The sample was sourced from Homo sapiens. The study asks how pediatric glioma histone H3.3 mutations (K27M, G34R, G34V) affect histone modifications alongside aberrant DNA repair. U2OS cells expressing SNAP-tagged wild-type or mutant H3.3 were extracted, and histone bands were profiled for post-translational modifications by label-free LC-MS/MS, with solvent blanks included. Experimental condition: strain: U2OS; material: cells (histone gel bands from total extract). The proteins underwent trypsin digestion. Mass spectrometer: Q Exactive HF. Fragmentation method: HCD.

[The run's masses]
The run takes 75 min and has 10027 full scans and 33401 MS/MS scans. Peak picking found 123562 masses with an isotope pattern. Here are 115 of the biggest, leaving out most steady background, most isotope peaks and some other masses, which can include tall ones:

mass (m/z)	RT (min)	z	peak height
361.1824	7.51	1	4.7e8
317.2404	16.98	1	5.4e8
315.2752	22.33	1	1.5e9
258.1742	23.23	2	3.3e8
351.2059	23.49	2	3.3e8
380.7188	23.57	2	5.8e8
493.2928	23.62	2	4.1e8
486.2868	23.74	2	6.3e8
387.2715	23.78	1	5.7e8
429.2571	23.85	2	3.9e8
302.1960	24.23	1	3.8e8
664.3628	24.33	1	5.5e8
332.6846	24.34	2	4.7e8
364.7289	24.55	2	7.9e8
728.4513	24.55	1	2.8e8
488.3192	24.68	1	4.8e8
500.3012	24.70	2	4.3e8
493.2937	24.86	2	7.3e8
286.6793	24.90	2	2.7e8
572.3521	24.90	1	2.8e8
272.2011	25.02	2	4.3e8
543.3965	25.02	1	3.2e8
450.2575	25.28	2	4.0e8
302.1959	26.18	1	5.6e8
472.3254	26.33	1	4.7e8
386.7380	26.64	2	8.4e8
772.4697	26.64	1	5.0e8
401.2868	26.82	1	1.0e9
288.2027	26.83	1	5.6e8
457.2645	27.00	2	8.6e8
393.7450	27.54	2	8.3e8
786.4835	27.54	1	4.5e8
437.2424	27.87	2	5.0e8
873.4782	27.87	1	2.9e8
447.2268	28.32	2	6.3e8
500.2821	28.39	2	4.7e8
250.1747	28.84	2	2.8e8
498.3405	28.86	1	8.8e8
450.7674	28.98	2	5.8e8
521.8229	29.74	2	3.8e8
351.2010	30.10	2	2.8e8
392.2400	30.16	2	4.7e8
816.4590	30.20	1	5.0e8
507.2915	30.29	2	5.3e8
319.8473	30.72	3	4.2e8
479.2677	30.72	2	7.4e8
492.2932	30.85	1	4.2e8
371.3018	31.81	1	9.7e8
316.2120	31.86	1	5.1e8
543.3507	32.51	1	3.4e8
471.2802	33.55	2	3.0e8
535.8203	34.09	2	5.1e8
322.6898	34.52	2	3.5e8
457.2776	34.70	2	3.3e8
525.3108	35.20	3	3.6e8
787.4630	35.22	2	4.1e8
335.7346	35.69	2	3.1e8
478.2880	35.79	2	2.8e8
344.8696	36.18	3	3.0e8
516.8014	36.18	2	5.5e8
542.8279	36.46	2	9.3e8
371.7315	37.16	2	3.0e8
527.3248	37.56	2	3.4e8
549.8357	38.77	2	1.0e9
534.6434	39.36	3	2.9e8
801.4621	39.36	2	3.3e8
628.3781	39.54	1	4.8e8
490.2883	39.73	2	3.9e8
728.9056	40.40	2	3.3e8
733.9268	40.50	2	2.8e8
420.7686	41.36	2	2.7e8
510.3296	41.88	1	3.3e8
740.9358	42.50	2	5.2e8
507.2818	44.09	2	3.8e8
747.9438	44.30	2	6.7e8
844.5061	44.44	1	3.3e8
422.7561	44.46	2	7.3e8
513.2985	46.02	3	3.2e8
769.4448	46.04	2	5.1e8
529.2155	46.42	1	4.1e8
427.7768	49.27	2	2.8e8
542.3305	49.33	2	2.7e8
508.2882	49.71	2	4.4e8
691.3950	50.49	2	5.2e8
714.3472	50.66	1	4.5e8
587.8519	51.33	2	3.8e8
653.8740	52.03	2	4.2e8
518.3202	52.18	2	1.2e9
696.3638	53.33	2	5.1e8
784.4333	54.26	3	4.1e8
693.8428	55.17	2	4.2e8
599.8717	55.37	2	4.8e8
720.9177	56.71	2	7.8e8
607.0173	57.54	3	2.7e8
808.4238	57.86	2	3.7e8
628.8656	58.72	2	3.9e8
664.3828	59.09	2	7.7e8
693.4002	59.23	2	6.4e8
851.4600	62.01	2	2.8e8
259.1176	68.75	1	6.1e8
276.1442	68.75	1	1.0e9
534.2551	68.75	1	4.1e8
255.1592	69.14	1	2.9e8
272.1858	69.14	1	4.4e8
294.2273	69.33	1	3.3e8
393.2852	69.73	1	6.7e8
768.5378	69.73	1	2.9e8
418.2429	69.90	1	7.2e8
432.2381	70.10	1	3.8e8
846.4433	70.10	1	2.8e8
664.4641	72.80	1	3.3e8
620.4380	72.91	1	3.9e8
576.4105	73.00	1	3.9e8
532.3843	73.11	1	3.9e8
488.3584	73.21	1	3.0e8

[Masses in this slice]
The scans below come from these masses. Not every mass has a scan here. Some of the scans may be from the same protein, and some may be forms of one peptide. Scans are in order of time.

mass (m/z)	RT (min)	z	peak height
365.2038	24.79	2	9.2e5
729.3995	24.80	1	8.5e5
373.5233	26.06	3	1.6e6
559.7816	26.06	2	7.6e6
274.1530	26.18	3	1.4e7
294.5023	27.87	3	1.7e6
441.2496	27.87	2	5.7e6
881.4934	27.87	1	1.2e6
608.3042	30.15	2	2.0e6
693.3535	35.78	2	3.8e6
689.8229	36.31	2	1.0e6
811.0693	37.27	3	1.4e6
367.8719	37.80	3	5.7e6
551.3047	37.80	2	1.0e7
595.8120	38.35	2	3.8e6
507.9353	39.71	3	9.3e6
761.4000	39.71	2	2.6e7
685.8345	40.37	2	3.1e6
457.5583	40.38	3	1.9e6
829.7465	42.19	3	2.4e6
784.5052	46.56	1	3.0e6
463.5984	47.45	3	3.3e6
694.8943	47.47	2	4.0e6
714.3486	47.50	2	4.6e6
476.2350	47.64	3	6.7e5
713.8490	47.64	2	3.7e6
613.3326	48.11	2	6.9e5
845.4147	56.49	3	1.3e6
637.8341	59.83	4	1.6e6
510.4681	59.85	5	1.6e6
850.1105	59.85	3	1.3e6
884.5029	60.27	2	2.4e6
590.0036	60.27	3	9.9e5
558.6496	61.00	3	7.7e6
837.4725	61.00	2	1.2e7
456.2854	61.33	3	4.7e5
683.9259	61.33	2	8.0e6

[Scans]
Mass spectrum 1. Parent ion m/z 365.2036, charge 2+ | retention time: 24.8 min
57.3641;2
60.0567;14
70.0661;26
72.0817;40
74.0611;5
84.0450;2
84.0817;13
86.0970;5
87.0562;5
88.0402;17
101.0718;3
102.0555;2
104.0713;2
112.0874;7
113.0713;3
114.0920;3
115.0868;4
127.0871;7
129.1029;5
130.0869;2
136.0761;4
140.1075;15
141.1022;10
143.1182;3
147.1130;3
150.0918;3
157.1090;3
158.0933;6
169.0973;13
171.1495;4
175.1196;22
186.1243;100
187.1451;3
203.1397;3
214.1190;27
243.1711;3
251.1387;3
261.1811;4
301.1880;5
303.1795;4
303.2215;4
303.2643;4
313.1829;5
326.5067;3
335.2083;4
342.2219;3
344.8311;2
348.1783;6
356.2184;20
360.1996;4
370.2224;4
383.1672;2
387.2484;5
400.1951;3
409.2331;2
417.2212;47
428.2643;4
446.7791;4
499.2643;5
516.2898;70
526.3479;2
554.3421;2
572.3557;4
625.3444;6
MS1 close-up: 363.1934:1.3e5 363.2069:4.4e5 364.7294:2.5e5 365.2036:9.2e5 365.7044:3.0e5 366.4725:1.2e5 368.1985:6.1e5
Labelled peaks:
* 175.1196 = y1
* 303.1795 = y2
* 360.1996 = y3
* 417.2212 = y4
* 516.2898 = y5
* 214.1190 = b2
* 157.1090 = y1-H2O
* 158.0933 = y1-NH3
* 400.1951 = y4-NH3
* 499.2643 = y5-NH3
* 87.0562 = a1
* 186.1243 = a2
* 72.0817 = Imm-V
* 84.0450 = Imm-Q-NH3
* 101.0718 = Imm-Q
* 112.0874 = Imm-R-NH3
Matches:
* NVVGGQR	98%

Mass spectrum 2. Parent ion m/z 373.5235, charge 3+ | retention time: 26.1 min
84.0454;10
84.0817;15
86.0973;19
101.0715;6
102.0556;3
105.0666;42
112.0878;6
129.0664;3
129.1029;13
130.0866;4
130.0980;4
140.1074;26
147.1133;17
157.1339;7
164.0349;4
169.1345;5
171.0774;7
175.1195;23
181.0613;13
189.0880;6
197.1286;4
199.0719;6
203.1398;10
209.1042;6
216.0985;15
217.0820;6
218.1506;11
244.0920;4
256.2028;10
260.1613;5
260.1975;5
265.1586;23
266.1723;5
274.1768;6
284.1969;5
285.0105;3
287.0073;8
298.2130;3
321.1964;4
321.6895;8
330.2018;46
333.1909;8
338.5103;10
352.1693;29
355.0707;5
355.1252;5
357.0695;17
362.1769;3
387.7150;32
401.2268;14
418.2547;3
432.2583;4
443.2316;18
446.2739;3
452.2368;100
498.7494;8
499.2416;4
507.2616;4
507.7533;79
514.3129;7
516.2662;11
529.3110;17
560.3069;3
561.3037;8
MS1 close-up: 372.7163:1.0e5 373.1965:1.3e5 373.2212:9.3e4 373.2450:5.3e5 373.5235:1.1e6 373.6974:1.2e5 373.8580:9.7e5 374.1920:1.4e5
Labelled peaks:
* 175.1195 = y1
* 418.2547 = y3
* 266.1723 = y4(2+)
* 330.2018 = y5(2+)
* 387.7150 = y6(2+)
* 452.2368 = y7(2+)
* 516.2662 = y8(2+)
* 216.0985 = b2
* 401.2268 = y3-NH3
* 514.3129 = y4-NH3
* 321.1964 = y5-H2O(2+)
* 321.6895 = y5-NH3(2+)
* 443.2316 = y7-H2O(2+)
* 507.2616 = y8-H2O(2+)
* 507.7533 = y8-NH3(2+)
* 199.0719 = b2-NH3
* 244.0920 = int DQ
* 84.0454 = Imm-E-H2O
* 86.0973 = Imm-L/I
* 101.0715 = Imm-Q
* 102.0556 = Imm-E
* 112.0878 = Imm-R-NH3
Matches:
* SQEDQLSRR	99%

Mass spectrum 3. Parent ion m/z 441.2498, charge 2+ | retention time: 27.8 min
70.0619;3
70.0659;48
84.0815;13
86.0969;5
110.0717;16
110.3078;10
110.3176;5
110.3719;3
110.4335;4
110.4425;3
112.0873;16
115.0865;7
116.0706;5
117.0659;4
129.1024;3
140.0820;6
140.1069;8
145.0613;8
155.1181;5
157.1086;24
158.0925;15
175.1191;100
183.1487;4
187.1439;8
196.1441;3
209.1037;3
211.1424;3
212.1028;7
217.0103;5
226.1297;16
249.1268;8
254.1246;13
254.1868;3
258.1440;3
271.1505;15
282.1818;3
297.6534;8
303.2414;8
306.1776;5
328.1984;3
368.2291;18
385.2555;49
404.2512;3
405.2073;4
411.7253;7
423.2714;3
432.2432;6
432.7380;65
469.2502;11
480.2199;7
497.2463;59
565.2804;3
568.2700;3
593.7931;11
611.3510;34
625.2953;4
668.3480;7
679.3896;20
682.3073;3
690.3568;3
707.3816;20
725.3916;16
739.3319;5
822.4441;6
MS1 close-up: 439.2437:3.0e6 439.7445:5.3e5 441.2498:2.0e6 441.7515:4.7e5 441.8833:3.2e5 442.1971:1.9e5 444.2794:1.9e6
Labelled peaks:
* 175.1191 = y1
* 385.2555 = y3
* 611.3510 = y5
* 306.1776 = y5(2+)
* 725.3916 = y6
* 271.1505 = b2
* 497.2463 = b4
* 249.1268 = b4(2+)
* 297.6534 = b5(2+)
* 707.3816 = b6
* 157.1086 = y1-H2O
* 158.0925 = y1-NH3
* 368.2291 = y3-NH3
* 254.1246 = b2-NH3
* 480.2199 = b4-NH3
* 690.3568 = b6-NH3
* 469.2502 = a4
* 679.3896 = a6
* 432.2432 = parent-H2O(2+)
* 432.7380 = parent-NH3(2+)
* 183.1487 = int PL-CO
* 211.1424 = int PL
* 212.1028 = int NP
* 70.0659 = Imm-P
* 86.0969 = Imm-L/I
* 112.0873 = Imm-R-NH3
Matches:
* RNPEPLR	98%

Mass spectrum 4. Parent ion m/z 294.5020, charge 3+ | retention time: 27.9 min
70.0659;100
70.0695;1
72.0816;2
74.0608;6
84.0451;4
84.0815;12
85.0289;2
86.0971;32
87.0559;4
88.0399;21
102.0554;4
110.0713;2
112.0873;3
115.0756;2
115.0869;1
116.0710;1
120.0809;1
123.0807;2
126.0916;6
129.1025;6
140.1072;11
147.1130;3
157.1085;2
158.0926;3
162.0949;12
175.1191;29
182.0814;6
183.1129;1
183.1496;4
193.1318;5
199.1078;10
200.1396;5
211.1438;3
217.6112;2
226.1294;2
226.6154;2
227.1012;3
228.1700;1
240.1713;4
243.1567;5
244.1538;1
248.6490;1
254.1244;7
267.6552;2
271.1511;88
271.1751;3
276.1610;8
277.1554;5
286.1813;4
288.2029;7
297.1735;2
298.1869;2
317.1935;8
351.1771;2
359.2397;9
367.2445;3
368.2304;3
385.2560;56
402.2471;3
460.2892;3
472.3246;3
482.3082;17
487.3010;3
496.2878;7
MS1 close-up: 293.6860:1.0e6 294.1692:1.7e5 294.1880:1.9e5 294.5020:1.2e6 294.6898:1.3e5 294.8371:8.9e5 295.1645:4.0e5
Same neutral mass as scan 3, in a different charge state and at about the same time. Shared peaks include scan 3's b2, y1 and y3.
Labelled peaks:
* 175.1191 = y1
* 288.2029 = y2
* 385.2560 = y3
* 193.1318 = y3(2+)
* 271.1511 = b2
* 157.1085 = y1-H2O
* 158.0926 = y1-NH3
* 271.1751 = y2-NH3
* 367.2445 = y3-H2O
* 368.2304 = y3-NH3
* 496.2878 = y4-H2O
* 248.6490 = y4-H2O(2+)
* 297.1735 = y5-H2O(2+)
* 254.1244 = b2-NH3
* 351.1771 = b3-NH3
* 243.1567 = a2
* 183.1496 = int PL-CO
* 199.1078 = int PE-CO
* 211.1438 = int PL
* 227.1012 = int PE
* 70.0659 = Imm-P
* 84.0451 = Imm-E-H2O
* 86.0971 = Imm-L/I
* 87.0559 = Imm-N
* 102.0554 = Imm-E
* 112.0873 = Imm-R-NH3
Matches:
* RNPEPLR	90%

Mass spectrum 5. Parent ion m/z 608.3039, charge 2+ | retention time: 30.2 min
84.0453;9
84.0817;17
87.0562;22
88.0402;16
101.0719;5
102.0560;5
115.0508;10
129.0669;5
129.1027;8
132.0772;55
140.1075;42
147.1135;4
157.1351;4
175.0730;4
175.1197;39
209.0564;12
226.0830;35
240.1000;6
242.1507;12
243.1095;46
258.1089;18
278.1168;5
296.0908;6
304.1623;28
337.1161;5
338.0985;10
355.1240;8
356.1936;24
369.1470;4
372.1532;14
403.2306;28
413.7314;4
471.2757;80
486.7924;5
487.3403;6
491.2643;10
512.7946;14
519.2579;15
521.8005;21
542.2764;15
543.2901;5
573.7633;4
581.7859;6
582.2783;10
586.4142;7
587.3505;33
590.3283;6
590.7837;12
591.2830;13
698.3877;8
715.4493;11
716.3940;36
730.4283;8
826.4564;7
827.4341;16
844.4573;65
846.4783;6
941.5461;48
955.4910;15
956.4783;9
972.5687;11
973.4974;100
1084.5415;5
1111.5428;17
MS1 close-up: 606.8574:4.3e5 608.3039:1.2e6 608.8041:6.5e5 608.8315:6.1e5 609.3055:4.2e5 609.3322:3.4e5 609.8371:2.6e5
Labelled peaks:
* 175.1197 = y1
* 304.1623 = y2
* 403.2306 = y3
* 587.3505 = y4
* 716.3940 = y5
* 844.4573 = y6
* 973.4974 = y7
* 243.1095 = b2
* 372.1532 = b3
* 698.3877 = y5-H2O
* 827.4341 = y6-NH3
* 955.4910 = y7-H2O
* 956.4783 = y7-NH3
* 1084.5415 = y8-NH3
* 542.2764 = y8-H2O(2+)
* 226.0830 = b2-NH3
* 355.1240 = b3-NH3
* 87.0562 = a1
* 240.1000 = int QE-H2O
* 258.1089 = int QE
* 84.0453 = Imm-E-H2O
* 101.0719 = Imm-Q
* 102.0560 = Imm-E
Matches:
* NQEQEK(+56.03)VER	90%

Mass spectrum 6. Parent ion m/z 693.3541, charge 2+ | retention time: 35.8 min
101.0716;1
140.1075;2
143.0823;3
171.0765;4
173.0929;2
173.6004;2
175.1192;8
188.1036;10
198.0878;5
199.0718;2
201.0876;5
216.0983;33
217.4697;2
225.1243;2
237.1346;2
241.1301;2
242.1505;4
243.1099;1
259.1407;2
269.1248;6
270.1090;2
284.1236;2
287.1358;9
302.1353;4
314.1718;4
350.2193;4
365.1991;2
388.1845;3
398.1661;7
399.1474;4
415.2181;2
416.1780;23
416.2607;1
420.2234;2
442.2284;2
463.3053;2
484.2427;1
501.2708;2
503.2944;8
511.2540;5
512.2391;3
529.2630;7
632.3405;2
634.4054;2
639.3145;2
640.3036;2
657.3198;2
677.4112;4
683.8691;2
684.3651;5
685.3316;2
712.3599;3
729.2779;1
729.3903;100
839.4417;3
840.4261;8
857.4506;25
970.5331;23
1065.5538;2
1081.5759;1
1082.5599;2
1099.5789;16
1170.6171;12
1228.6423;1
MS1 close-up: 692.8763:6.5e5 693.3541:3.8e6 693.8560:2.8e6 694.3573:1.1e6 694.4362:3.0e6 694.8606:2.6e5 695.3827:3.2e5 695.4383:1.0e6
Labelled peaks:
* 175.1192 = y1
* 416.2607 = y3
* 503.2944 = y4
* 632.3405 = y5
* 729.3903 = y6
* 365.1991 = y6(2+)
* 857.4506 = y7
* 970.5331 = y8
* 1099.5789 = y9
* 1170.6171 = y10
* 216.0983 = b2
* 287.1358 = b3
* 416.1780 = b4
* 529.2630 = b5
* 657.3198 = b6
* 712.3599 = y6-NH3
* 839.4417 = y7-H2O
* 840.4261 = y7-NH3
* 420.2234 = y7-H2O(2+)
* 1081.5759 = y9-H2O
* 1082.5599 = y9-NH3
* 198.0878 = b2-H2O
* 199.0718 = b2-NH3
* 269.1248 = b3-H2O
* 270.1090 = b3-NH3
* 398.1661 = b4-H2O
* 399.1474 = b4-NH3
* 511.2540 = b5-H2O
* 512.2391 = b5-NH3
* 639.3145 = b6-H2O
* 188.1036 = a2
* 259.1407 = a3
* 388.1845 = a4
* 501.2708 = a5
* 173.0929 = int TA
* 201.0876 = int AE
* 242.1505 = int LQ
* 284.1236 = int TAE-H2O
* 302.1353 = int TAE
* 314.1718 = int AEL
* 415.2181 = int TAEL
* 442.2284 = int AELQ
* 101.0716 = Imm-Q
Matches:
* NTAELQPESGK(+56.03)R	90%

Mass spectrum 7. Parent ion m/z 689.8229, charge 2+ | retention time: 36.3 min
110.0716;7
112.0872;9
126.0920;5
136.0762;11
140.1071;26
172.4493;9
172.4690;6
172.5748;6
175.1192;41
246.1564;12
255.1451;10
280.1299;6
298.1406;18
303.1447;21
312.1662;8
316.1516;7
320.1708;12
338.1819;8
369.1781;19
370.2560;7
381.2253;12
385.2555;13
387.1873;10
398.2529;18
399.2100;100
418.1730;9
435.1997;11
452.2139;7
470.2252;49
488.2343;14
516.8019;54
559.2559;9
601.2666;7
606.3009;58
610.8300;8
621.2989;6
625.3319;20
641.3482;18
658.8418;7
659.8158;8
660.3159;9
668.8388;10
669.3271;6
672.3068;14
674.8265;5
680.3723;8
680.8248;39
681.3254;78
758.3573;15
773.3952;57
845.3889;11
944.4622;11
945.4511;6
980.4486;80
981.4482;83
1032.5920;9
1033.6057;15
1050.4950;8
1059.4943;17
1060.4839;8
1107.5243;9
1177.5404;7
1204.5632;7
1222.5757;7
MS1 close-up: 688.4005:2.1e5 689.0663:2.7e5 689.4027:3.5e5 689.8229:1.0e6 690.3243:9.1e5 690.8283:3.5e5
Labelled peaks:
* 175.1192 = y1
* 399.2100 = y3
* 758.3573 = y6
* 845.3889 = y7
* 944.4622 = y8
* 1059.4943 = y9
* 320.1708 = b2
* 435.1997 = b3
* 621.2989 = b5
* 980.4486 = b8
* 559.2559 = b9(2+)
* 303.1447 = b2-NH3
* 418.1730 = b3-NH3
* 680.8248 = parent-H2O(2+)
* 110.0716 = Imm-H
* 112.0872 = Imm-R-NH3
* 136.0762 = Imm-Y
* 981.4482 = b8+i
Matches:
* YRDVSPFDHSR	90%

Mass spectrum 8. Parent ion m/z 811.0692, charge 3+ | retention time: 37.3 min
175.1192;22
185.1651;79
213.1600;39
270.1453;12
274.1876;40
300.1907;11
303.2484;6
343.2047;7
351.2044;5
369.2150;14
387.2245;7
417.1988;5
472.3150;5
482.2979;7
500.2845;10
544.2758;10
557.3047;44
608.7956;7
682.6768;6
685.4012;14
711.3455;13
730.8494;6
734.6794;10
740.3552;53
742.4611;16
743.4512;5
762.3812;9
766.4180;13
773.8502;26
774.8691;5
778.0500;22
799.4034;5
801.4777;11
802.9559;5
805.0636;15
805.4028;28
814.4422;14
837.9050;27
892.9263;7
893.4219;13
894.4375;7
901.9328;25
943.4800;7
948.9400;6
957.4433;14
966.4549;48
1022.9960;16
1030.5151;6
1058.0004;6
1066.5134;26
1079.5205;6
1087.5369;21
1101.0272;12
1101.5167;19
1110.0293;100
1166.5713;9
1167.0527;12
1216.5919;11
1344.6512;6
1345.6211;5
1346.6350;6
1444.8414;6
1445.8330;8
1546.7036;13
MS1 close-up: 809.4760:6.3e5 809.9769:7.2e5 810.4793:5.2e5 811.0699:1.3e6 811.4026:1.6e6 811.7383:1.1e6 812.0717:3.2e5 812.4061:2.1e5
Labelled peaks:
* 175.1192 = y1
* 274.1876 = y2
* 500.2845 = y4
* 557.3047 = y5
* 685.4012 = y6
* 343.2047 = y6(2+)
* 814.4422 = y7
* 943.4800 = y8
* 1030.5151 = y9
* 1087.5369 = y10
* 544.2758 = y10(2+)
* 1216.5919 = y11
* 608.7956 = y11(2+)
* 1345.6211 = y12
* 1546.7036 = y14
* 773.8502 = y14(2+)
* 837.9050 = y15(2+)
* 901.9328 = y16(2+)
* 1022.9960 = y18(2+)
* 1066.5134 = y19(2+)
* 711.3455 = y19(3+)
* 1110.0293 = y20(2+)
* 740.3552 = y20(3+)
* 1166.5713 = y21(2+)
* 778.0500 = y21(3+)
* 213.1600 = b2
* 300.1907 = b3
* 387.2245 = b4
* 1344.6512 = b12
* 966.4549 = b18(2+)
* 1079.5205 = b20(2+)
* 892.9263 = y16-H2O(2+)
* 893.4219 = y16-NH3(2+)
* 1058.0004 = y19-NH3(2+)
* 1101.0272 = y20-H2O(2+)
* 1101.5167 = y20-NH3(2+)
* 369.2150 = b4-H2O
* 482.2979 = b5-H2O
* 185.1651 = a2
* 805.0636 = parent-H2O(3+)
* 805.4028 = parent-NH3(3+)
* 417.1988 = int SSIE
* 1346.6350 = y12+i
Matches:
* VLSSIEQKSNEEGSEEKGPEVR	99%

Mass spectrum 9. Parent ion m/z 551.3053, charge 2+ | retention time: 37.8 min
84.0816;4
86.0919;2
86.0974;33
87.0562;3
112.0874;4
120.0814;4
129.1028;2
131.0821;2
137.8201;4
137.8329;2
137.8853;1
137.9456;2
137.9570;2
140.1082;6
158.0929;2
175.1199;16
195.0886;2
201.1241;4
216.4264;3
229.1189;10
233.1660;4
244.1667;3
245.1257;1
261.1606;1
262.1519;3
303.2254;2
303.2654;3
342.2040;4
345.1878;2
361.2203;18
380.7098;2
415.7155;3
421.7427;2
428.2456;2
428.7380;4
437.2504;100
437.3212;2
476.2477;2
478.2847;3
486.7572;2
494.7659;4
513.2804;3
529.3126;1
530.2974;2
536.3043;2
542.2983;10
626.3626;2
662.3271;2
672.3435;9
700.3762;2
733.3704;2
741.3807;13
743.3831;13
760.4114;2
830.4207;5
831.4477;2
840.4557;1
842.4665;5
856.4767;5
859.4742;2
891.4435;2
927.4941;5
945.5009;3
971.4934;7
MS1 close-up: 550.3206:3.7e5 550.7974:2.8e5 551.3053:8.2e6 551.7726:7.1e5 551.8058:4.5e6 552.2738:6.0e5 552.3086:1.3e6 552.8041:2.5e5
Labelled peaks:
* 175.1199 = y1
* 262.1519 = y2
* 361.2203 = y3
* 476.2477 = y4
* 345.1878 = y6(2+)
* 760.4114 = y7
* 380.7098 = y7(2+)
* 437.2504 = y8(2+)
* 494.7659 = y9(2+)
* 229.1189 = b2
* 342.2040 = b3
* 626.3626 = b6
* 840.4557 = b8
* 927.4941 = b9
* 158.0929 = y1-NH3
* 245.1257 = y2-NH3
* 672.3435 = y6-NH3
* 743.3831 = y7-NH3
* 428.2456 = y8-H2O(2+)
* 428.7380 = y8-NH3(2+)
* 971.4934 = y9-NH3
* 201.1241 = a2
* 542.2983 = parent-H2O(2+)
* 86.0974 = Imm-L/I
* 112.0874 = Imm-R-NH3
Matches:
* IDIAGRDVSR	99%

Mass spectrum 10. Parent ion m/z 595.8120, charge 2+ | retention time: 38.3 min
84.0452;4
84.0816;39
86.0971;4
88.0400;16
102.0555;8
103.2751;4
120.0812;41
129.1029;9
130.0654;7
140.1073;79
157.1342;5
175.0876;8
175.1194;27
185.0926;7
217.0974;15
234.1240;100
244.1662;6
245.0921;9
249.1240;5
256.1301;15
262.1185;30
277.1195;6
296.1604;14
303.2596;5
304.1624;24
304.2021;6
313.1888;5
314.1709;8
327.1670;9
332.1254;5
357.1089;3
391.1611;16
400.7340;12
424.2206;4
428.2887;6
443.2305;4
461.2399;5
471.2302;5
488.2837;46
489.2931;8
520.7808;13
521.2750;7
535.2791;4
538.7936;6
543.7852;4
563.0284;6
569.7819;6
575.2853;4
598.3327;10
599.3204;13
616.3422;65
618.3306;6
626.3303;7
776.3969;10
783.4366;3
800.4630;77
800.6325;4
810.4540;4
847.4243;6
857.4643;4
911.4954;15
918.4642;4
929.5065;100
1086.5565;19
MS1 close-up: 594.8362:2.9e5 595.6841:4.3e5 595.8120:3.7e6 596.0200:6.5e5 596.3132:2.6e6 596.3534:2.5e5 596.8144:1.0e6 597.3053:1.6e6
Labelled peaks:
* 175.1194 = y1
* 304.1624 = y2
* 488.2837 = y3
* 616.3422 = y4
* 800.4630 = y5
* 400.7340 = y5(2+)
* 929.5065 = y6
* 538.7936 = y7(2+)
* 262.1185 = b2
* 391.1611 = b3
* 575.2853 = b4
* 598.3327 = y4-H2O
* 599.3204 = y4-NH3
* 783.4366 = y5-NH3
* 911.4954 = y6-H2O
* 245.0921 = b2-NH3
* 234.1240 = a2
* 249.1240 = int FE-CO
* 277.1195 = int FE
* 296.1604 = int EK(+56.03)-H2O
* 313.1888 = int K(+56.03)Q
* 314.1709 = int EK(+56.03)
* 443.2305 = int FEK(+56.03)-H2O
* 461.2399 = int FEK(+56.03)
* 84.0452 = Imm-E-H2O
* 102.0555 = Imm-E
* 120.0812 = Imm-F
Matches:
* NFEK(+56.03)QK(+56.03)ER	90%

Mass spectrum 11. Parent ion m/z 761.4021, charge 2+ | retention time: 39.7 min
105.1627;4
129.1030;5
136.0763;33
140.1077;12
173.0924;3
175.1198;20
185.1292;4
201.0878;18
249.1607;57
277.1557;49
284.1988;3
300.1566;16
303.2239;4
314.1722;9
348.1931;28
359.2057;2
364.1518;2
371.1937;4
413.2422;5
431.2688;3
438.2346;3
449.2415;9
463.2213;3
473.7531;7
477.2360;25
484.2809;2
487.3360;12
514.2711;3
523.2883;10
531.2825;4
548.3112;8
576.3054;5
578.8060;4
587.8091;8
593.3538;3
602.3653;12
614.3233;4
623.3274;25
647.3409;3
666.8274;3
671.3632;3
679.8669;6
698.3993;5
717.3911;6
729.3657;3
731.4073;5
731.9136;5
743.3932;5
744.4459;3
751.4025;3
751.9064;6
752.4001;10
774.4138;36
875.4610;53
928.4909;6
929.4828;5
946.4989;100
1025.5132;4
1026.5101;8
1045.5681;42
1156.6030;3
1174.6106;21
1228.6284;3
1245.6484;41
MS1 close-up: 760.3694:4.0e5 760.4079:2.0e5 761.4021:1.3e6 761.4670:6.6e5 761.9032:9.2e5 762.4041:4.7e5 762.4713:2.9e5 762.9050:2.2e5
Labelled peaks:
* 175.1198 = y1
* 487.3360 = y3
* 602.3653 = y4
* 717.3911 = y5
* 774.4138 = y6
* 875.4610 = y7
* 438.2346 = y7(2+)
* 946.4989 = y8
* 473.7531 = y8(2+)
* 1045.5681 = y9
* 523.2883 = y9(2+)
* 1174.6106 = y10
* 587.8091 = y10(2+)
* 1245.6484 = y11
* 623.3274 = y11(2+)
* 679.8669 = y12(2+)
* 277.1557 = b2
* 348.1931 = b3
* 477.2360 = b4
* 576.3054 = b5
* 647.3409 = b6
* 928.4909 = y8-H2O
* 1156.6030 = y10-H2O
* 578.8060 = y10-H2O(2+)
* 1228.6284 = y11-NH3
* 614.3233 = y11-H2O(2+)
* 671.3632 = y12-NH3(2+)
* 249.1607 = a2
* 449.2415 = a4
* 548.3112 = a5
* 752.4001 = parent-H2O(2+)
* 173.0924 = int AT
* 185.1292 = int LA
* 201.0878 = int AE
* 300.1566 = int DK(+56.03)
* 314.1722 = int LAE
* 371.1937 = int AEVA
* 413.2422 = int LAEV
* 136.0763 = Imm-Y
Matches:
* YLAEVATGDDK(+56.03)KR	45%
* YLAEVATGDDKK(+56.03)R	45%
Positional isomers that this scan does not fully resolve.

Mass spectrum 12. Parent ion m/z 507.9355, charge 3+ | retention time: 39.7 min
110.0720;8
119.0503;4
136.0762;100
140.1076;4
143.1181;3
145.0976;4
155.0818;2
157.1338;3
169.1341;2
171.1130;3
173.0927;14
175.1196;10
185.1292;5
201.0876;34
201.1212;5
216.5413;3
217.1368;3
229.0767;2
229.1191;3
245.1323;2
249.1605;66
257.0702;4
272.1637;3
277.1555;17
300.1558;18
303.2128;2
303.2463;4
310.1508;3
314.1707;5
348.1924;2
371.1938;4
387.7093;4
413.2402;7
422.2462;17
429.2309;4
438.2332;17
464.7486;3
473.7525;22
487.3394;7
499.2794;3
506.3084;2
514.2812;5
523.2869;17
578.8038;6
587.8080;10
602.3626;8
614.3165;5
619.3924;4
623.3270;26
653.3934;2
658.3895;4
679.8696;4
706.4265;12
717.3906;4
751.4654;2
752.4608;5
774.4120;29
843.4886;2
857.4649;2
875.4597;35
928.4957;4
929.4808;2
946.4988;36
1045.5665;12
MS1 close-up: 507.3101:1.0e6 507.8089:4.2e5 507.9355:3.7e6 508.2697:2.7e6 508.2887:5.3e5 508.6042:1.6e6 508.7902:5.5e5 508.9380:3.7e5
Labelled peaks:
* 175.1196 = y1
* 303.2128 = y2
* 487.3394 = y3
* 602.3626 = y4
* 717.3906 = y5
* 774.4120 = y6
* 387.7093 = y6(2+)
* 875.4597 = y7
* 438.2332 = y7(2+)
* 946.4988 = y8
* 473.7525 = y8(2+)
* 1045.5665 = y9
* 523.2869 = y9(2+)
* 587.8080 = y10(2+)
* 623.3270 = y11(2+)
* 679.8696 = y12(2+)
* 277.1555 = b2
* 348.1924 = b3
* 429.2309 = y7-H2O(2+)
* 928.4957 = y8-H2O
* 464.7486 = y8-H2O(2+)
* 514.2812 = y9-H2O(2+)
* 578.8038 = y10-H2O(2+)
* 614.3165 = y11-H2O(2+)
* 249.1605 = a2
* 143.1181 = int VA-CO
* 145.0976 = int AT-CO
* 155.0818 = int AT-H2O
* 157.1338 = int LA-CO
* 171.1130 = int VA
* 173.0927 = int AT
* 185.1292 = int LA
* 201.0876 = int AE
* 229.1191 = int EV
* 272.1637 = int VAT
* 300.1558 = int DK(+56.03)
* 314.1707 = int LAE
* 371.1938 = int AEVA
* 413.2402 = int LAEV
* 136.0762 = Imm-Y
Matches:
* YLAEVATGDDK(+56.03)KR	80%
* YLAEVATGDDKK(+56.03)R	10%
Positional isomers that this scan does not fully resolve.

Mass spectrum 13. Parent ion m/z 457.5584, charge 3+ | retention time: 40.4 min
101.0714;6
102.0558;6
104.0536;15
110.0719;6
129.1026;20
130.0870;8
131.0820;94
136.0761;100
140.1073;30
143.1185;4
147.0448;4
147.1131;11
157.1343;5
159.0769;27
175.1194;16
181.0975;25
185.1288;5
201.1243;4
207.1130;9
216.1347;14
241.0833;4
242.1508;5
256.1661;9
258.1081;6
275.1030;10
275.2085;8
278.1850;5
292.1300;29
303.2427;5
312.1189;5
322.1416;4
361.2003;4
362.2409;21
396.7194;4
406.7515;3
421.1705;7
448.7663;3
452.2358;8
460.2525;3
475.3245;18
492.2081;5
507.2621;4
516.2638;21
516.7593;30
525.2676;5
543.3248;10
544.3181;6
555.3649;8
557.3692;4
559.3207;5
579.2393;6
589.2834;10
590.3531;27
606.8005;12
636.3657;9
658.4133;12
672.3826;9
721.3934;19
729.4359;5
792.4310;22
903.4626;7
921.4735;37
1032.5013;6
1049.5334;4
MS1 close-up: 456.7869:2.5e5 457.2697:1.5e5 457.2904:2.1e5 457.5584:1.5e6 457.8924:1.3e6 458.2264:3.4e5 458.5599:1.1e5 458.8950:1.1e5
Labelled peaks:
* 147.1131 = y1
* 275.2085 = y2
* 362.2409 = y3
* 475.3245 = y4
* 590.3531 = y5
* 721.3934 = y6
* 361.2003 = y6(2+)
* 792.4310 = y7
* 396.7194 = y7(2+)
* 921.4735 = y8
* 1049.5334 = y9
* 525.2676 = y9(2+)
* 606.8005 = y10(2+)
* 159.0769 = b2
* 322.1416 = b3
* 579.2393 = b5
* 129.1026 = y1-H2O
* 130.0870 = y1-NH3
* 903.4626 = y8-H2O
* 452.2358 = y8-H2O(2+)
* 1032.5013 = y9-NH3
* 516.2638 = y9-H2O(2+)
* 516.7593 = y9-NH3(2+)
* 131.0820 = a2
* 201.1243 = int IS
* 216.1347 = int SK
* 258.1081 = int QE
* 292.1300 = int YQ
* 421.1705 = int YQE
* 492.2081 = int AYQE
* 101.0714 = Imm-Q
* 102.0558 = Imm-E
* 104.0536 = Imm-M
* 136.0761 = Imm-Y
Matches:
* SAYQEAMDISKK	99%

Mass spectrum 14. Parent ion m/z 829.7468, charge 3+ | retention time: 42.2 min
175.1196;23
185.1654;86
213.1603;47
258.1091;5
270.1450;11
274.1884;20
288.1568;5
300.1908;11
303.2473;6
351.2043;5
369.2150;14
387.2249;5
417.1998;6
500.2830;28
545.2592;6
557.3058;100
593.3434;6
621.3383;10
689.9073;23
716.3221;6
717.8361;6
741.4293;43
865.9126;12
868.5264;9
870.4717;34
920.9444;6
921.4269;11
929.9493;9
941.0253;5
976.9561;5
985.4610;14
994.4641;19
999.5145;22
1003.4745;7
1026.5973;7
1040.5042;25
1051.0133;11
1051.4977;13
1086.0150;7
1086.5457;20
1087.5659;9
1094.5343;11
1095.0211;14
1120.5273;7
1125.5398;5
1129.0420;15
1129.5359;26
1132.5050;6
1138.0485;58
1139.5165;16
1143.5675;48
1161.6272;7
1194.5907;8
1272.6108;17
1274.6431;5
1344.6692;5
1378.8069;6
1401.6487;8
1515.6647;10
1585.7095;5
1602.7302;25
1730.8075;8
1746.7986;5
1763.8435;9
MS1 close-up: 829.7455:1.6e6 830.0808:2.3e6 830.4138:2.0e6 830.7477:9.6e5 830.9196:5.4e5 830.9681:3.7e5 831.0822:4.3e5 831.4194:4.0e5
Relative to scan 8, the neutral mass is about 56.03 Da heavier. Recurring here: that scan's b2, b3, b4, b12, y1, y2, y4 and y5. Shifted by that mass, divided by the ion's charge: that scan's b18(2+) to 994.4641, y6 to 741.4293, y7 to 870.4717, y8 to 999.5145, y9 to 1086.5457.
Labelled peaks:
* 175.1196 = y1
* 274.1884 = y2
* 500.2830 = y4
* 557.3058 = y5
* 741.4293 = y6
* 870.4717 = y7
* 999.5145 = y8
* 1086.5457 = y9
* 1143.5675 = y10
* 1272.6108 = y11
* 1401.6487 = y12
* 1602.7302 = y14
* 1730.8075 = y15
* 865.9126 = y15(2+)
* 929.9493 = y16(2+)
* 1051.0133 = y18(2+)
* 1094.5343 = y19(2+)
* 1138.0485 = y20(2+)
* 1194.5907 = y21(2+)
* 213.1603 = b2
* 300.1908 = b3
* 387.2249 = b4
* 1344.6692 = b12
* 1746.7986 = b16
* 994.4641 = b18(2+)
* 1125.5398 = y10-H2O
* 1585.7095 = y14-NH3
* 920.9444 = y16-H2O(2+)
* 921.4269 = y16-NH3(2+)
* 1086.0150 = y19-NH3(2+)
* 1129.0420 = y20-H2O(2+)
* 1129.5359 = y20-NH3(2+)
* 369.2150 = b4-H2O
* 985.4610 = b18-H2O(2+)
* 185.1654 = a2
* 258.1091 = int EQ
* 270.1450 = int LSS-H2O
* 288.1568 = int LSS
* 417.1998 = int SSIE
Matches:
* VLSSIEQKSNEEGSEEK(+56.03)GPEVR	90%

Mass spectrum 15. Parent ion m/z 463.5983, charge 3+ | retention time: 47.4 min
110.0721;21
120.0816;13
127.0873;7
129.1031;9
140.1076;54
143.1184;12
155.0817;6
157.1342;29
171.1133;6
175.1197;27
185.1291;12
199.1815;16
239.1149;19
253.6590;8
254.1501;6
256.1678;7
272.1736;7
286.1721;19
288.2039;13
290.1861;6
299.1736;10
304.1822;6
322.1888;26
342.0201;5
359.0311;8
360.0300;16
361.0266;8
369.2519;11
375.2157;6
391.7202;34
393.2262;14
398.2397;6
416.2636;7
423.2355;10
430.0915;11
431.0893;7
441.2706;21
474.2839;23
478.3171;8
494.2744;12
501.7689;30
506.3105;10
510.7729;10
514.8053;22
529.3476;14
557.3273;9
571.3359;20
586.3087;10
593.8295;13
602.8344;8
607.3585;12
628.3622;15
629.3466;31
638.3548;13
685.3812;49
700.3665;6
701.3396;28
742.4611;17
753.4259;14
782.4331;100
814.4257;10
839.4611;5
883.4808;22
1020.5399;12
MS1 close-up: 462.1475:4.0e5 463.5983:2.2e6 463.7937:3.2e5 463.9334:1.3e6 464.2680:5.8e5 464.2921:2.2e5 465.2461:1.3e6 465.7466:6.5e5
Labelled peaks:
* 175.1197 = y1
* 288.2039 = y2
* 474.2839 = y3
* 571.3359 = y4
* 286.1721 = y4(2+)
* 628.3622 = y5
* 685.3812 = y6
* 782.4331 = y7
* 391.7202 = y7(2+)
* 883.4808 = y8
* 1020.5399 = y9
* 510.7729 = y9(2+)
* 602.8344 = y10(2+)
* 638.3548 = y11(2+)
* 185.1291 = b2
* 369.2519 = b3
* 506.3105 = b4
* 253.6590 = b4(2+)
* 607.3585 = b5
* 304.1822 = b5(2+)
* 501.7689 = y9-H2O(2+)
* 593.8295 = y10-H2O(2+)
* 629.3466 = y11-H2O(2+)
* 157.1342 = a2
* 478.3171 = a4
* 127.0873 = int PG-CO
* 155.0817 = int PG
* 239.1149 = int HT
* 256.1678 = int AK(+56.03)
* 322.1888 = int K(+56.03)H
* 393.2262 = int AK(+56.03)H
* 423.2355 = int K(+56.03)HT
* 494.2744 = int AK(+56.03)HT
* 110.0721 = Imm-H
Matches:
* LAK(+56.03)HTPGGPWIR	90%

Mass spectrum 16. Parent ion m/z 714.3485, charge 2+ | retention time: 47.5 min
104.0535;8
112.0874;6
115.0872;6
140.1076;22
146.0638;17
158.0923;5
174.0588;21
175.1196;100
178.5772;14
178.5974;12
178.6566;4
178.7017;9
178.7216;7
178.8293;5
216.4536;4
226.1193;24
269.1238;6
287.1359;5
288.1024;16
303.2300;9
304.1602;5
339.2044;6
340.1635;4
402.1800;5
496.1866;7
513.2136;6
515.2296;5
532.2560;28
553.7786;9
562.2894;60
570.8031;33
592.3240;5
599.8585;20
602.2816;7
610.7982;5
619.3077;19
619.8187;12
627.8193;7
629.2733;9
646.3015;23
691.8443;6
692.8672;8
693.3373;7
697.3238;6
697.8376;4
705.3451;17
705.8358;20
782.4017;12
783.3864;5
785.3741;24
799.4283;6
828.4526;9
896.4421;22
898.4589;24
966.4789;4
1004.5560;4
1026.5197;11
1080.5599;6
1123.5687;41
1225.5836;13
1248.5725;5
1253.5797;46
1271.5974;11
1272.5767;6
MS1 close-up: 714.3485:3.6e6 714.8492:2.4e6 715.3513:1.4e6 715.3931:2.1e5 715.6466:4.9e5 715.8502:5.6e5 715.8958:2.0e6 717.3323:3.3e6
Labelled peaks:
* 175.1196 = y1
* 304.1602 = y2
* 532.2560 = y4
* 646.3015 = y5
* 570.8031 = y9(2+)
* 627.8193 = y10(2+)
* 174.0588 = b1
* 288.1024 = b2
* 513.2136 = b4
* 782.4017 = b6
* 896.4421 = b7
* 1253.5797 = b10
* 158.0923 = y1-NH3
* 287.1359 = y2-NH3
* 515.2296 = y4-NH3
* 629.2733 = y5-NH3
* 785.3741 = y6-NH3
* 898.4589 = y7-NH3
* 1026.5197 = y8-NH3
* 1123.5687 = y9-NH3
* 562.2894 = y9-NH3(2+)
* 619.3077 = y10-NH3(2+)
* 496.1866 = b4-NH3
* 146.0638 = a1
* 1225.5836 = a10
* 705.3451 = parent-H2O(2+)
* 705.8358 = parent-NH3(2+)
* 226.1193 = int PQ
* 339.2044 = int PQI
* 340.1635 = int NPQ
* 104.0535 = Imm-M
* 112.0874 = Imm-R-NH3
Matches:
* (+42.01)-MNPQIRNPMER	99%

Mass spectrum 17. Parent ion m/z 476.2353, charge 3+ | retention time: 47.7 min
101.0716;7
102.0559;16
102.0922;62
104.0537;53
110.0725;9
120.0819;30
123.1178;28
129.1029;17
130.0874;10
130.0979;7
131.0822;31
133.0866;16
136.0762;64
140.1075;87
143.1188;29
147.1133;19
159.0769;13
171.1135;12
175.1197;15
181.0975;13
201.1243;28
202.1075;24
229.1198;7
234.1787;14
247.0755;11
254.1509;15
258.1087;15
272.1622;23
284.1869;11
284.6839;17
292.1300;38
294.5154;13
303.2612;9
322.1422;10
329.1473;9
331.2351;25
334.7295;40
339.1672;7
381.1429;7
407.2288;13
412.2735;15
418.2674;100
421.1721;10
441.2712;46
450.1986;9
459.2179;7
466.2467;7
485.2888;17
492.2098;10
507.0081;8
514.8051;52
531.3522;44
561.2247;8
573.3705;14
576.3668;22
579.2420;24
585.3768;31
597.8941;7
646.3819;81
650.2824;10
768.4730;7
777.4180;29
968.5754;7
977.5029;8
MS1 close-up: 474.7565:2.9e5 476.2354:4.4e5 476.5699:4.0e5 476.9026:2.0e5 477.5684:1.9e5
Compared with scan 13, the neutral mass is about 56.03 Da heavier. The peaks in common include scan 13's b2, b3, b5 and y1. Shifted by that mass: scan 13's y2 to 331.2351, y3 to 418.2674, y4 to 531.3522, y5 to 646.3819, y6 to 777.4180.
Labelled peaks:
* 147.1133 = y1
* 331.2351 = y2
* 418.2674 = y3
* 531.3522 = y4
* 646.3819 = y5
* 777.4180 = y6
* 977.5029 = y8
* 159.0769 = b2
* 322.1422 = b3
* 450.1986 = b4
* 579.2420 = b5
* 650.2824 = b6
* 129.1029 = y1-H2O
* 130.0874 = y1-NH3
* 201.1243 = y3-NH3(2+)
* 561.2247 = b5-H2O
* 131.0822 = a2
* 329.1473 = int QEA
* 421.1721 = int YQE
* 492.2098 = int AYQE
* 101.0716 = Imm-Q
* 102.0559 = Imm-E
* 104.0537 = Imm-M
* 136.0762 = Imm-Y
Matches:
* SAYQEAMDISK(+56.03)K	90%

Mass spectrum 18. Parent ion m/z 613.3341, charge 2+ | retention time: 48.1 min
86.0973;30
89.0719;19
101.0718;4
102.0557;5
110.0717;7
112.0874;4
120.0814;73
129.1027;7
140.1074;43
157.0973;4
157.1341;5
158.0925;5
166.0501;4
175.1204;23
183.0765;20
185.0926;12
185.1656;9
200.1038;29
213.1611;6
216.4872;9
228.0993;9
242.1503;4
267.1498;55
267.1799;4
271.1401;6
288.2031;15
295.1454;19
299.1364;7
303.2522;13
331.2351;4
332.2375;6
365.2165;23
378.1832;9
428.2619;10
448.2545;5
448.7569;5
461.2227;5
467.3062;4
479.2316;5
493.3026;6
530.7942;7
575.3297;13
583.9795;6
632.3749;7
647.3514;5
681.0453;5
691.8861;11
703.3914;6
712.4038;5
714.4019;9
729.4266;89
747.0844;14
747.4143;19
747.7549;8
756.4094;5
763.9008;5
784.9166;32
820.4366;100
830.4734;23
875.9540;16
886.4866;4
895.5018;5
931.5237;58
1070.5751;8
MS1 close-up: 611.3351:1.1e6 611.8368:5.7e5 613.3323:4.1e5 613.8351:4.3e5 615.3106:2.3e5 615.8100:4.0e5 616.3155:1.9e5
Labelled peaks:
* 175.1204 = y1
* 632.3749 = y5
* 729.4266 = y6
* 365.2165 = y6(2+)
* 830.4734 = y7
* 931.5237 = y8
* 295.1454 = b2
* 158.0925 = y1-NH3
* 712.4038 = y6-NH3
* 530.7942 = y9-H2O(2+)
* 378.1832 = b3-H2O
* 479.2316 = b4-H2O
* 267.1498 = a2
* 157.0973 = int PS-CO
* 185.0926 = int PS
* 112.0874 = Imm-R-NH3
* 120.0814 = Imm-F
Matches:
* FFTTPSK(+56.03)SVR	85%

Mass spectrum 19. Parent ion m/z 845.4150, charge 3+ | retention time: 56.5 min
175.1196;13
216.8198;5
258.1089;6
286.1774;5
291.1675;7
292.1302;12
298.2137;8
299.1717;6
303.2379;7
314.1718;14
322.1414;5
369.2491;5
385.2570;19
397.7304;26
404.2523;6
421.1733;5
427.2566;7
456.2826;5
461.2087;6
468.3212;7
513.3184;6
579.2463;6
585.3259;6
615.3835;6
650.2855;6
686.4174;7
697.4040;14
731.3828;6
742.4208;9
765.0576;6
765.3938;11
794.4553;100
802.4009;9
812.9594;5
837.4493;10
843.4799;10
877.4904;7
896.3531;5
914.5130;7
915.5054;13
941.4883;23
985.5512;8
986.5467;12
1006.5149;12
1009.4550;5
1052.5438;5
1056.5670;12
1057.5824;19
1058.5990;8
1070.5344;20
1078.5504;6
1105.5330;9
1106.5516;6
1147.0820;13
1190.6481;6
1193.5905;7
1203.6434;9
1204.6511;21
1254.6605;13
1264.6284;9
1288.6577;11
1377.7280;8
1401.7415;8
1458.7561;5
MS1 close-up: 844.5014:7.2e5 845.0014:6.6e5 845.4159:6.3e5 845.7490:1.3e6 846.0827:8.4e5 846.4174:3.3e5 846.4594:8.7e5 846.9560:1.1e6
Against scan 17, the neutral mass is about 1107.54 Da heavier. The peaks in common include that scan's b3, b5 and b6. Moved by the same mass: that scan's y1 to 1254.6605 (y10 here).
Labelled peaks:
* 175.1196 = y1
* 385.2570 = y3
* 697.4040 = y6
* 794.4553 = y7
* 397.7304 = y7(2+)
* 941.4883 = y8
* 1070.5344 = y9
* 1254.6605 = y10
* 322.1414 = b3
* 579.2463 = b5
* 650.2855 = b6
* 896.3531 = b8
* 877.4904 = y8-CH4SO
* 1009.4550 = b17-H2O(2+)
* 421.1733 = int YQE
* 456.2826 = int SK(+56.03)K(+56.03)
* 461.2087 = int K(+56.03)EM(+15.99)
* 585.3259 = int SK(+56.03)K(+56.03)E
Matches:
* SAYQEAMDISK(+56.03)K(+56.03)EM(+15.99)PPTNPIR	90%

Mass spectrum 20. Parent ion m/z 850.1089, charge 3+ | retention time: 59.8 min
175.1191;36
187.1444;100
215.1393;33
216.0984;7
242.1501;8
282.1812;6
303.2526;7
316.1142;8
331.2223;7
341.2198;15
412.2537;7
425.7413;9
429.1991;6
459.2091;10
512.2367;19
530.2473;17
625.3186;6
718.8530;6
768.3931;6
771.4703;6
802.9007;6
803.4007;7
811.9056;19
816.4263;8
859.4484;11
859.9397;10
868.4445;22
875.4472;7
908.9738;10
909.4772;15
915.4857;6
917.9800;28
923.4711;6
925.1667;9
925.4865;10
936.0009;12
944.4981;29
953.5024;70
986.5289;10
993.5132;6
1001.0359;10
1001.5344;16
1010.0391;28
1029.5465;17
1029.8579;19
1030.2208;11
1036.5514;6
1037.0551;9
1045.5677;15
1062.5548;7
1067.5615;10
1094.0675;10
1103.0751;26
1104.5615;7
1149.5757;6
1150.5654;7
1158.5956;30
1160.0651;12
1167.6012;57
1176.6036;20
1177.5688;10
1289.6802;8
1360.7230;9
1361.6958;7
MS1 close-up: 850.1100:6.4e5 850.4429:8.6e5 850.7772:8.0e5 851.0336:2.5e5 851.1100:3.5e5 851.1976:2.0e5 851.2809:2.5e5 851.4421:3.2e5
Labelled peaks:
* 175.1191 = y1
* 331.2223 = y2
* 425.7413 = y6(2+)
* 1036.5514 = y8
* 718.8530 = y12(2+)
* 768.3931 = y13(2+)
* 811.9056 = y14(2+)
* 868.4445 = y15(2+)
* 917.9800 = y16(2+)
* 953.5024 = y17(2+)
* 1010.0391 = y18(2+)
* 1045.5677 = y19(2+)
* 1103.0751 = y20(2+)
* 1167.6012 = y21(2+)
* 816.4263 = y22(3+)
* 215.1393 = b2
* 459.2091 = b4
* 530.2473 = b5
* 802.9007 = y14-H2O(2+)
* 803.4007 = y14-NH3(2+)
* 859.4484 = y15-H2O(2+)
* 859.9397 = y15-NH3(2+)
* 908.9738 = y16-H2O(2+)
* 909.4772 = y16-NH3(2+)
* 944.4981 = y17-H2O(2+)
* 1001.0359 = y18-H2O(2+)
* 1001.5344 = y18-NH3(2+)
* 1037.0551 = y19-NH3(2+)
* 1094.0675 = y20-H2O(2+)
* 1158.5956 = y21-H2O(2+)
* 512.2367 = b5-H2O
* 625.3186 = b6-H2O
* 187.1444 = a2
* 316.1142 = int EDA
* 429.1991 = int IEDA
Matches:
* TIEDAIAVLSVAEEAADRHPERR	99%

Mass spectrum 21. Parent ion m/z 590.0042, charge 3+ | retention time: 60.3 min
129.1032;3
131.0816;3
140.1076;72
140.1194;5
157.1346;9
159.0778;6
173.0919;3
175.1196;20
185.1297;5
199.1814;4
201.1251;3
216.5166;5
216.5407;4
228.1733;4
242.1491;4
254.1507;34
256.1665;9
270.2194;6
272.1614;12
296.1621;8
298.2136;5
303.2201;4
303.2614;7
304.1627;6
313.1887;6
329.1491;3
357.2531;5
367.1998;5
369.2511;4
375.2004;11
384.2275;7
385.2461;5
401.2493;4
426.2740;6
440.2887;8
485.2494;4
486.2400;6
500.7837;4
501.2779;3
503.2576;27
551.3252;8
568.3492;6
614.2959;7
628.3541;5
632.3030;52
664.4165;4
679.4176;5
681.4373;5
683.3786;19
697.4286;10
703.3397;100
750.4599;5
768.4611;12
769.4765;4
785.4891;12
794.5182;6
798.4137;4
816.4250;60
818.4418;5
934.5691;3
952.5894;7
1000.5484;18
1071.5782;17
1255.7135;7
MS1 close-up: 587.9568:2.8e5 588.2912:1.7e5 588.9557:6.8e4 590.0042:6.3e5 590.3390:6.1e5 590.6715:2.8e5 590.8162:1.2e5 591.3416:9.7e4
Labelled peaks:
* 175.1196 = y1
* 304.1627 = y2
* 375.2004 = y3
* 503.2576 = y4
* 632.3030 = y5
* 703.3397 = y6
* 816.4250 = y7
* 1000.5484 = y8
* 500.7837 = y8(2+)
* 1071.5782 = y9
* 1255.7135 = y10
* 628.3541 = y10(2+)
* 159.0778 = b2
* 272.1614 = b3
* 385.2461 = b4
* 697.4286 = b6
* 768.4611 = b7
* 952.5894 = b8
* 485.2494 = y4-H2O
* 614.2959 = y5-H2O
* 798.4137 = y7-H2O
* 683.3786 = y11-H2O(2+)
* 254.1507 = b3-H2O
* 679.4176 = b6-H2O
* 750.4599 = b7-H2O
* 934.5691 = b8-H2O
* 131.0816 = a2
* 357.2531 = a4
* 157.1346 = int LA-CO
* 185.1297 = int LA
* 201.1251 = int SL
* 228.1733 = int K(+56.03)A-CO
* 242.1491 = int IQ
* 256.1665 = int K(+56.03)A
* 270.2194 = int K(+56.03)L-CO
* 298.2136 = int K(+56.03)L
* 313.1887 = int QK(+56.03)
* 329.1491 = int AEQ
* 369.2511 = int AK(+56.03)L
* 384.2275 = int QK(+56.03)A
* 426.2740 = int IQK(+56.03)
* 440.2887 = int K(+56.03)AK(+56.03)
* 568.3492 = int QK(+56.03)AK(+56.03)
Matches:
* ASLIQK(+56.03)AK(+56.03)LAEQAER	90%

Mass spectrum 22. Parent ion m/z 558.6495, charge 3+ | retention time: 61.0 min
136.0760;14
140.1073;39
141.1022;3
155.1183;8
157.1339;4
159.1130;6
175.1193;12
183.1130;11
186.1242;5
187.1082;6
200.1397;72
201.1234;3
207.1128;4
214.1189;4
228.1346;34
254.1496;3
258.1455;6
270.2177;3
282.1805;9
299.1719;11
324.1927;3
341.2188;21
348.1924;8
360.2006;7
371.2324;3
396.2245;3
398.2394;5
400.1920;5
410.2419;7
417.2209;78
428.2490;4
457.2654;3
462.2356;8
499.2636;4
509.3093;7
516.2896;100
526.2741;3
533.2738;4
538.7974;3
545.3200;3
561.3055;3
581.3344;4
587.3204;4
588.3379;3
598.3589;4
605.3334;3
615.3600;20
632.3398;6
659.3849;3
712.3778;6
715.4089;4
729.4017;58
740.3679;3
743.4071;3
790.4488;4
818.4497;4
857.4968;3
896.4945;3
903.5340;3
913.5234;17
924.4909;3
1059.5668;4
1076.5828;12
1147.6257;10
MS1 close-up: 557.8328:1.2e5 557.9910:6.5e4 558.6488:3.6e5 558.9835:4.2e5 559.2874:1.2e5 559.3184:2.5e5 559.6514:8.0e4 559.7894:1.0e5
Relative to scan 1, this peptide measures about 944.53 Da heavier. The peaks in common include scan 1's y1, y3, y4 and y5.
Labelled peaks:
* 175.1193 = y1
* 360.2006 = y3
* 417.2209 = y4
* 516.2896 = y5
* 615.3600 = y6
* 729.4017 = y7
* 913.5234 = y8
* 457.2654 = y8(2+)
* 1076.5828 = y9
* 538.7974 = y9(2+)
* 1147.6257 = y10
* 228.1346 = b2
* 341.2188 = b3
* 428.2490 = b4
* 598.3589 = b6
* 400.1920 = y4-NH3
* 499.2636 = y5-NH3
* 712.3778 = y7-NH3
* 896.4945 = y8-NH3
* 324.1927 = b3-NH3
* 410.2419 = b4-H2O
* 509.3093 = b5-H2O
* 581.3344 = b6-NH3
* 743.4071 = b7-H2O
* 200.1397 = a2
* 159.1130 = int SV-CO
* 183.1130 = int LS-H2O
* 186.1242 = int NV-CO
* 187.1082 = int SV
* 201.1234 = int LS
* 214.1189 = int NV
* 258.1455 = int SVA
* 299.1719 = int K(+56.03)N
* 348.1924 = int YK(+56.03)
* 371.2324 = int LSVA
* 398.2394 = int K(+56.03)NV
* 462.2356 = int YK(+56.03)N
* 533.2738 = int AYK(+56.03)N
* 561.3055 = int YK(+56.03)NV
* 136.0760 = Imm-Y
Matches:
* NLLSVAYK(+56.03)NVVGGQR	90%

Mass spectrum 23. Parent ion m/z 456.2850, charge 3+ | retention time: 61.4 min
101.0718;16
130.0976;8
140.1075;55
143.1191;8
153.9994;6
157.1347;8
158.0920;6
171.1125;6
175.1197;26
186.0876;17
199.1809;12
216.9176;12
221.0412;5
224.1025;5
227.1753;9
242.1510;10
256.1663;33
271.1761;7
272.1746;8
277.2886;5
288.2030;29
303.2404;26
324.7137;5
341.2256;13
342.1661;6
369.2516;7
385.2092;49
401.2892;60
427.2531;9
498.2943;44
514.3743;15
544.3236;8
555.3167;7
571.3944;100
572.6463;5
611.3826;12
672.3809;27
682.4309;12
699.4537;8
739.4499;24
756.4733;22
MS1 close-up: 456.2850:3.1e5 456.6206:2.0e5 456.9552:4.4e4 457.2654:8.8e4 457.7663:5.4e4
Labelled peaks:
* 175.1197 = y1
* 288.2030 = y2
* 401.2892 = y3
* 514.3743 = y4
* 571.3944 = y5
* 699.4537 = y6
* 756.4733 = y7
* 256.1663 = b2
* 385.2092 = b3
* 498.2943 = b4
* 611.3826 = b5
* 158.0920 = y1-NH3
* 271.1761 = y2-NH3
* 682.4309 = y6-NH3
* 739.4499 = y7-NH3
* 143.1191 = int LG-CO
* 171.1125 = int LG
* 186.0876 = int GQ
* 199.1809 = int LL-CO
* 227.1753 = int LL
* 101.0718 = Imm-Q
Matches:
* AK(+56.03)ELLGQGLLLR	90%

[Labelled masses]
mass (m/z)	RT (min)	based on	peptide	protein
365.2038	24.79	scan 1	NVVGGQR	SFN
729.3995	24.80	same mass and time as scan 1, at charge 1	NVVGGQR	SFN
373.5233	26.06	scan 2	SQEDQLSRR	CHMP1A
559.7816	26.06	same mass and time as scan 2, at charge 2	SQEDQLSRR	CHMP1A
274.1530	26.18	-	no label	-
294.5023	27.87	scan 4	RNPEPLR	NDUFC2 (or a close relative)
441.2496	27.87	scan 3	RNPEPLR	NDUFC2 (or a close relative)
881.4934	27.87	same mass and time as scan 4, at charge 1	RNPEPLR	NDUFC2 (or a close relative)
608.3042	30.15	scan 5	NQEQEK(+56.03)VER	EIF3CL (or a close relative)
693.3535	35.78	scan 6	NTAELQPESGK(+56.03)R	PPM1G
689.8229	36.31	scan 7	YRDVSPFDHSR	PTPN1
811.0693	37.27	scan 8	VLSSIEQKSNEEGSEEKGPEVR	SFN
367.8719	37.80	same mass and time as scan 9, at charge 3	IDIAGRDVSR	ACTR1A
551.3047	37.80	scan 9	IDIAGRDVSR	ACTR1A
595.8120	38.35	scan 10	NFEK(+56.03)QK(+56.03)ER	RSL1D1
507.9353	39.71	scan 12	YLAEVATGDDK(+56.03)KR (site uncertain)	SFN
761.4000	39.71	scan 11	YLAEVATGDDK(+56.03)KR (site uncertain)	SFN
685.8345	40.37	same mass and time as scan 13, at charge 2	SAYQEAMDISKK	SFN
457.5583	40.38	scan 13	SAYQEAMDISKK	SFN
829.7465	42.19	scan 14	VLSSIEQKSNEEGSEEK(+56.03)GPEVR	SFN
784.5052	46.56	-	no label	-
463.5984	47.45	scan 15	LAK(+56.03)HTPGGPWIR	GMPPA
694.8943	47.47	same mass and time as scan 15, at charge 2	LAK(+56.03)HTPGGPWIR	GMPPA
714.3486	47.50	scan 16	(+42.01)-MNPQIRNPMER	APOBEC3B (or a close relative)
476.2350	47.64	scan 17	SAYQEAMDISK(+56.03)K	SFN
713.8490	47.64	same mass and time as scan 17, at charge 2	SAYQEAMDISK(+56.03)K	SFN
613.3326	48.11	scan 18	FFTTPSK(+56.03)SVR	RSL1D1
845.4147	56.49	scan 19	SAYQEAMDISK(+56.03)K(+56.03)EM(+15.99)PPTNPIR	SFN
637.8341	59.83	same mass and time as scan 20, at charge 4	TIEDAIAVLSVAEEAADRHPERR	CCDC124
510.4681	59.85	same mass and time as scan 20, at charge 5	TIEDAIAVLSVAEEAADRHPERR	CCDC124
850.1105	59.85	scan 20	TIEDAIAVLSVAEEAADRHPERR	CCDC124
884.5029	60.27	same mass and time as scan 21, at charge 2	ASLIQK(+56.03)AK(+56.03)LAEQAER	SFN
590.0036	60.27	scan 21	ASLIQK(+56.03)AK(+56.03)LAEQAER	SFN
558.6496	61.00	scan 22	NLLSVAYK(+56.03)NVVGGQR	SFN
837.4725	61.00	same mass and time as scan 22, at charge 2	NLLSVAYK(+56.03)NVVGGQR	SFN
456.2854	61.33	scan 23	AK(+56.03)ELLGQGLLLR	EIF3CL (or a close relative)
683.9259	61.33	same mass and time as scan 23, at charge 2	AK(+56.03)ELLGQGLLLR	EIF3CL (or a close relative)

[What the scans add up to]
- Scans 1, 8, 11, 12, 13, 14, 17, 19, 21 and 22: 7 peptides of 14-3-3 protein sigma (SFN, P31947). These scans cover residues 4-18, 42-56, 61-82, 130-142 and 149-169 of its 248 residues.
- Scans 5 and 23: 2 peptides of Eukaryotic translation initiation factor 3 subunit C-like protein (EIF3CL, B5ME19). These scans cover residues 643-654 and 660-668 of its 914 residues. Each could also come from a close relative.
- Scans 10 and 18: 2 peptides of Ribosomal L1 domain-containing protein 1 (RSL1D1, O76021). These scans cover residues 295-302 and 462-471 of its 490 residues.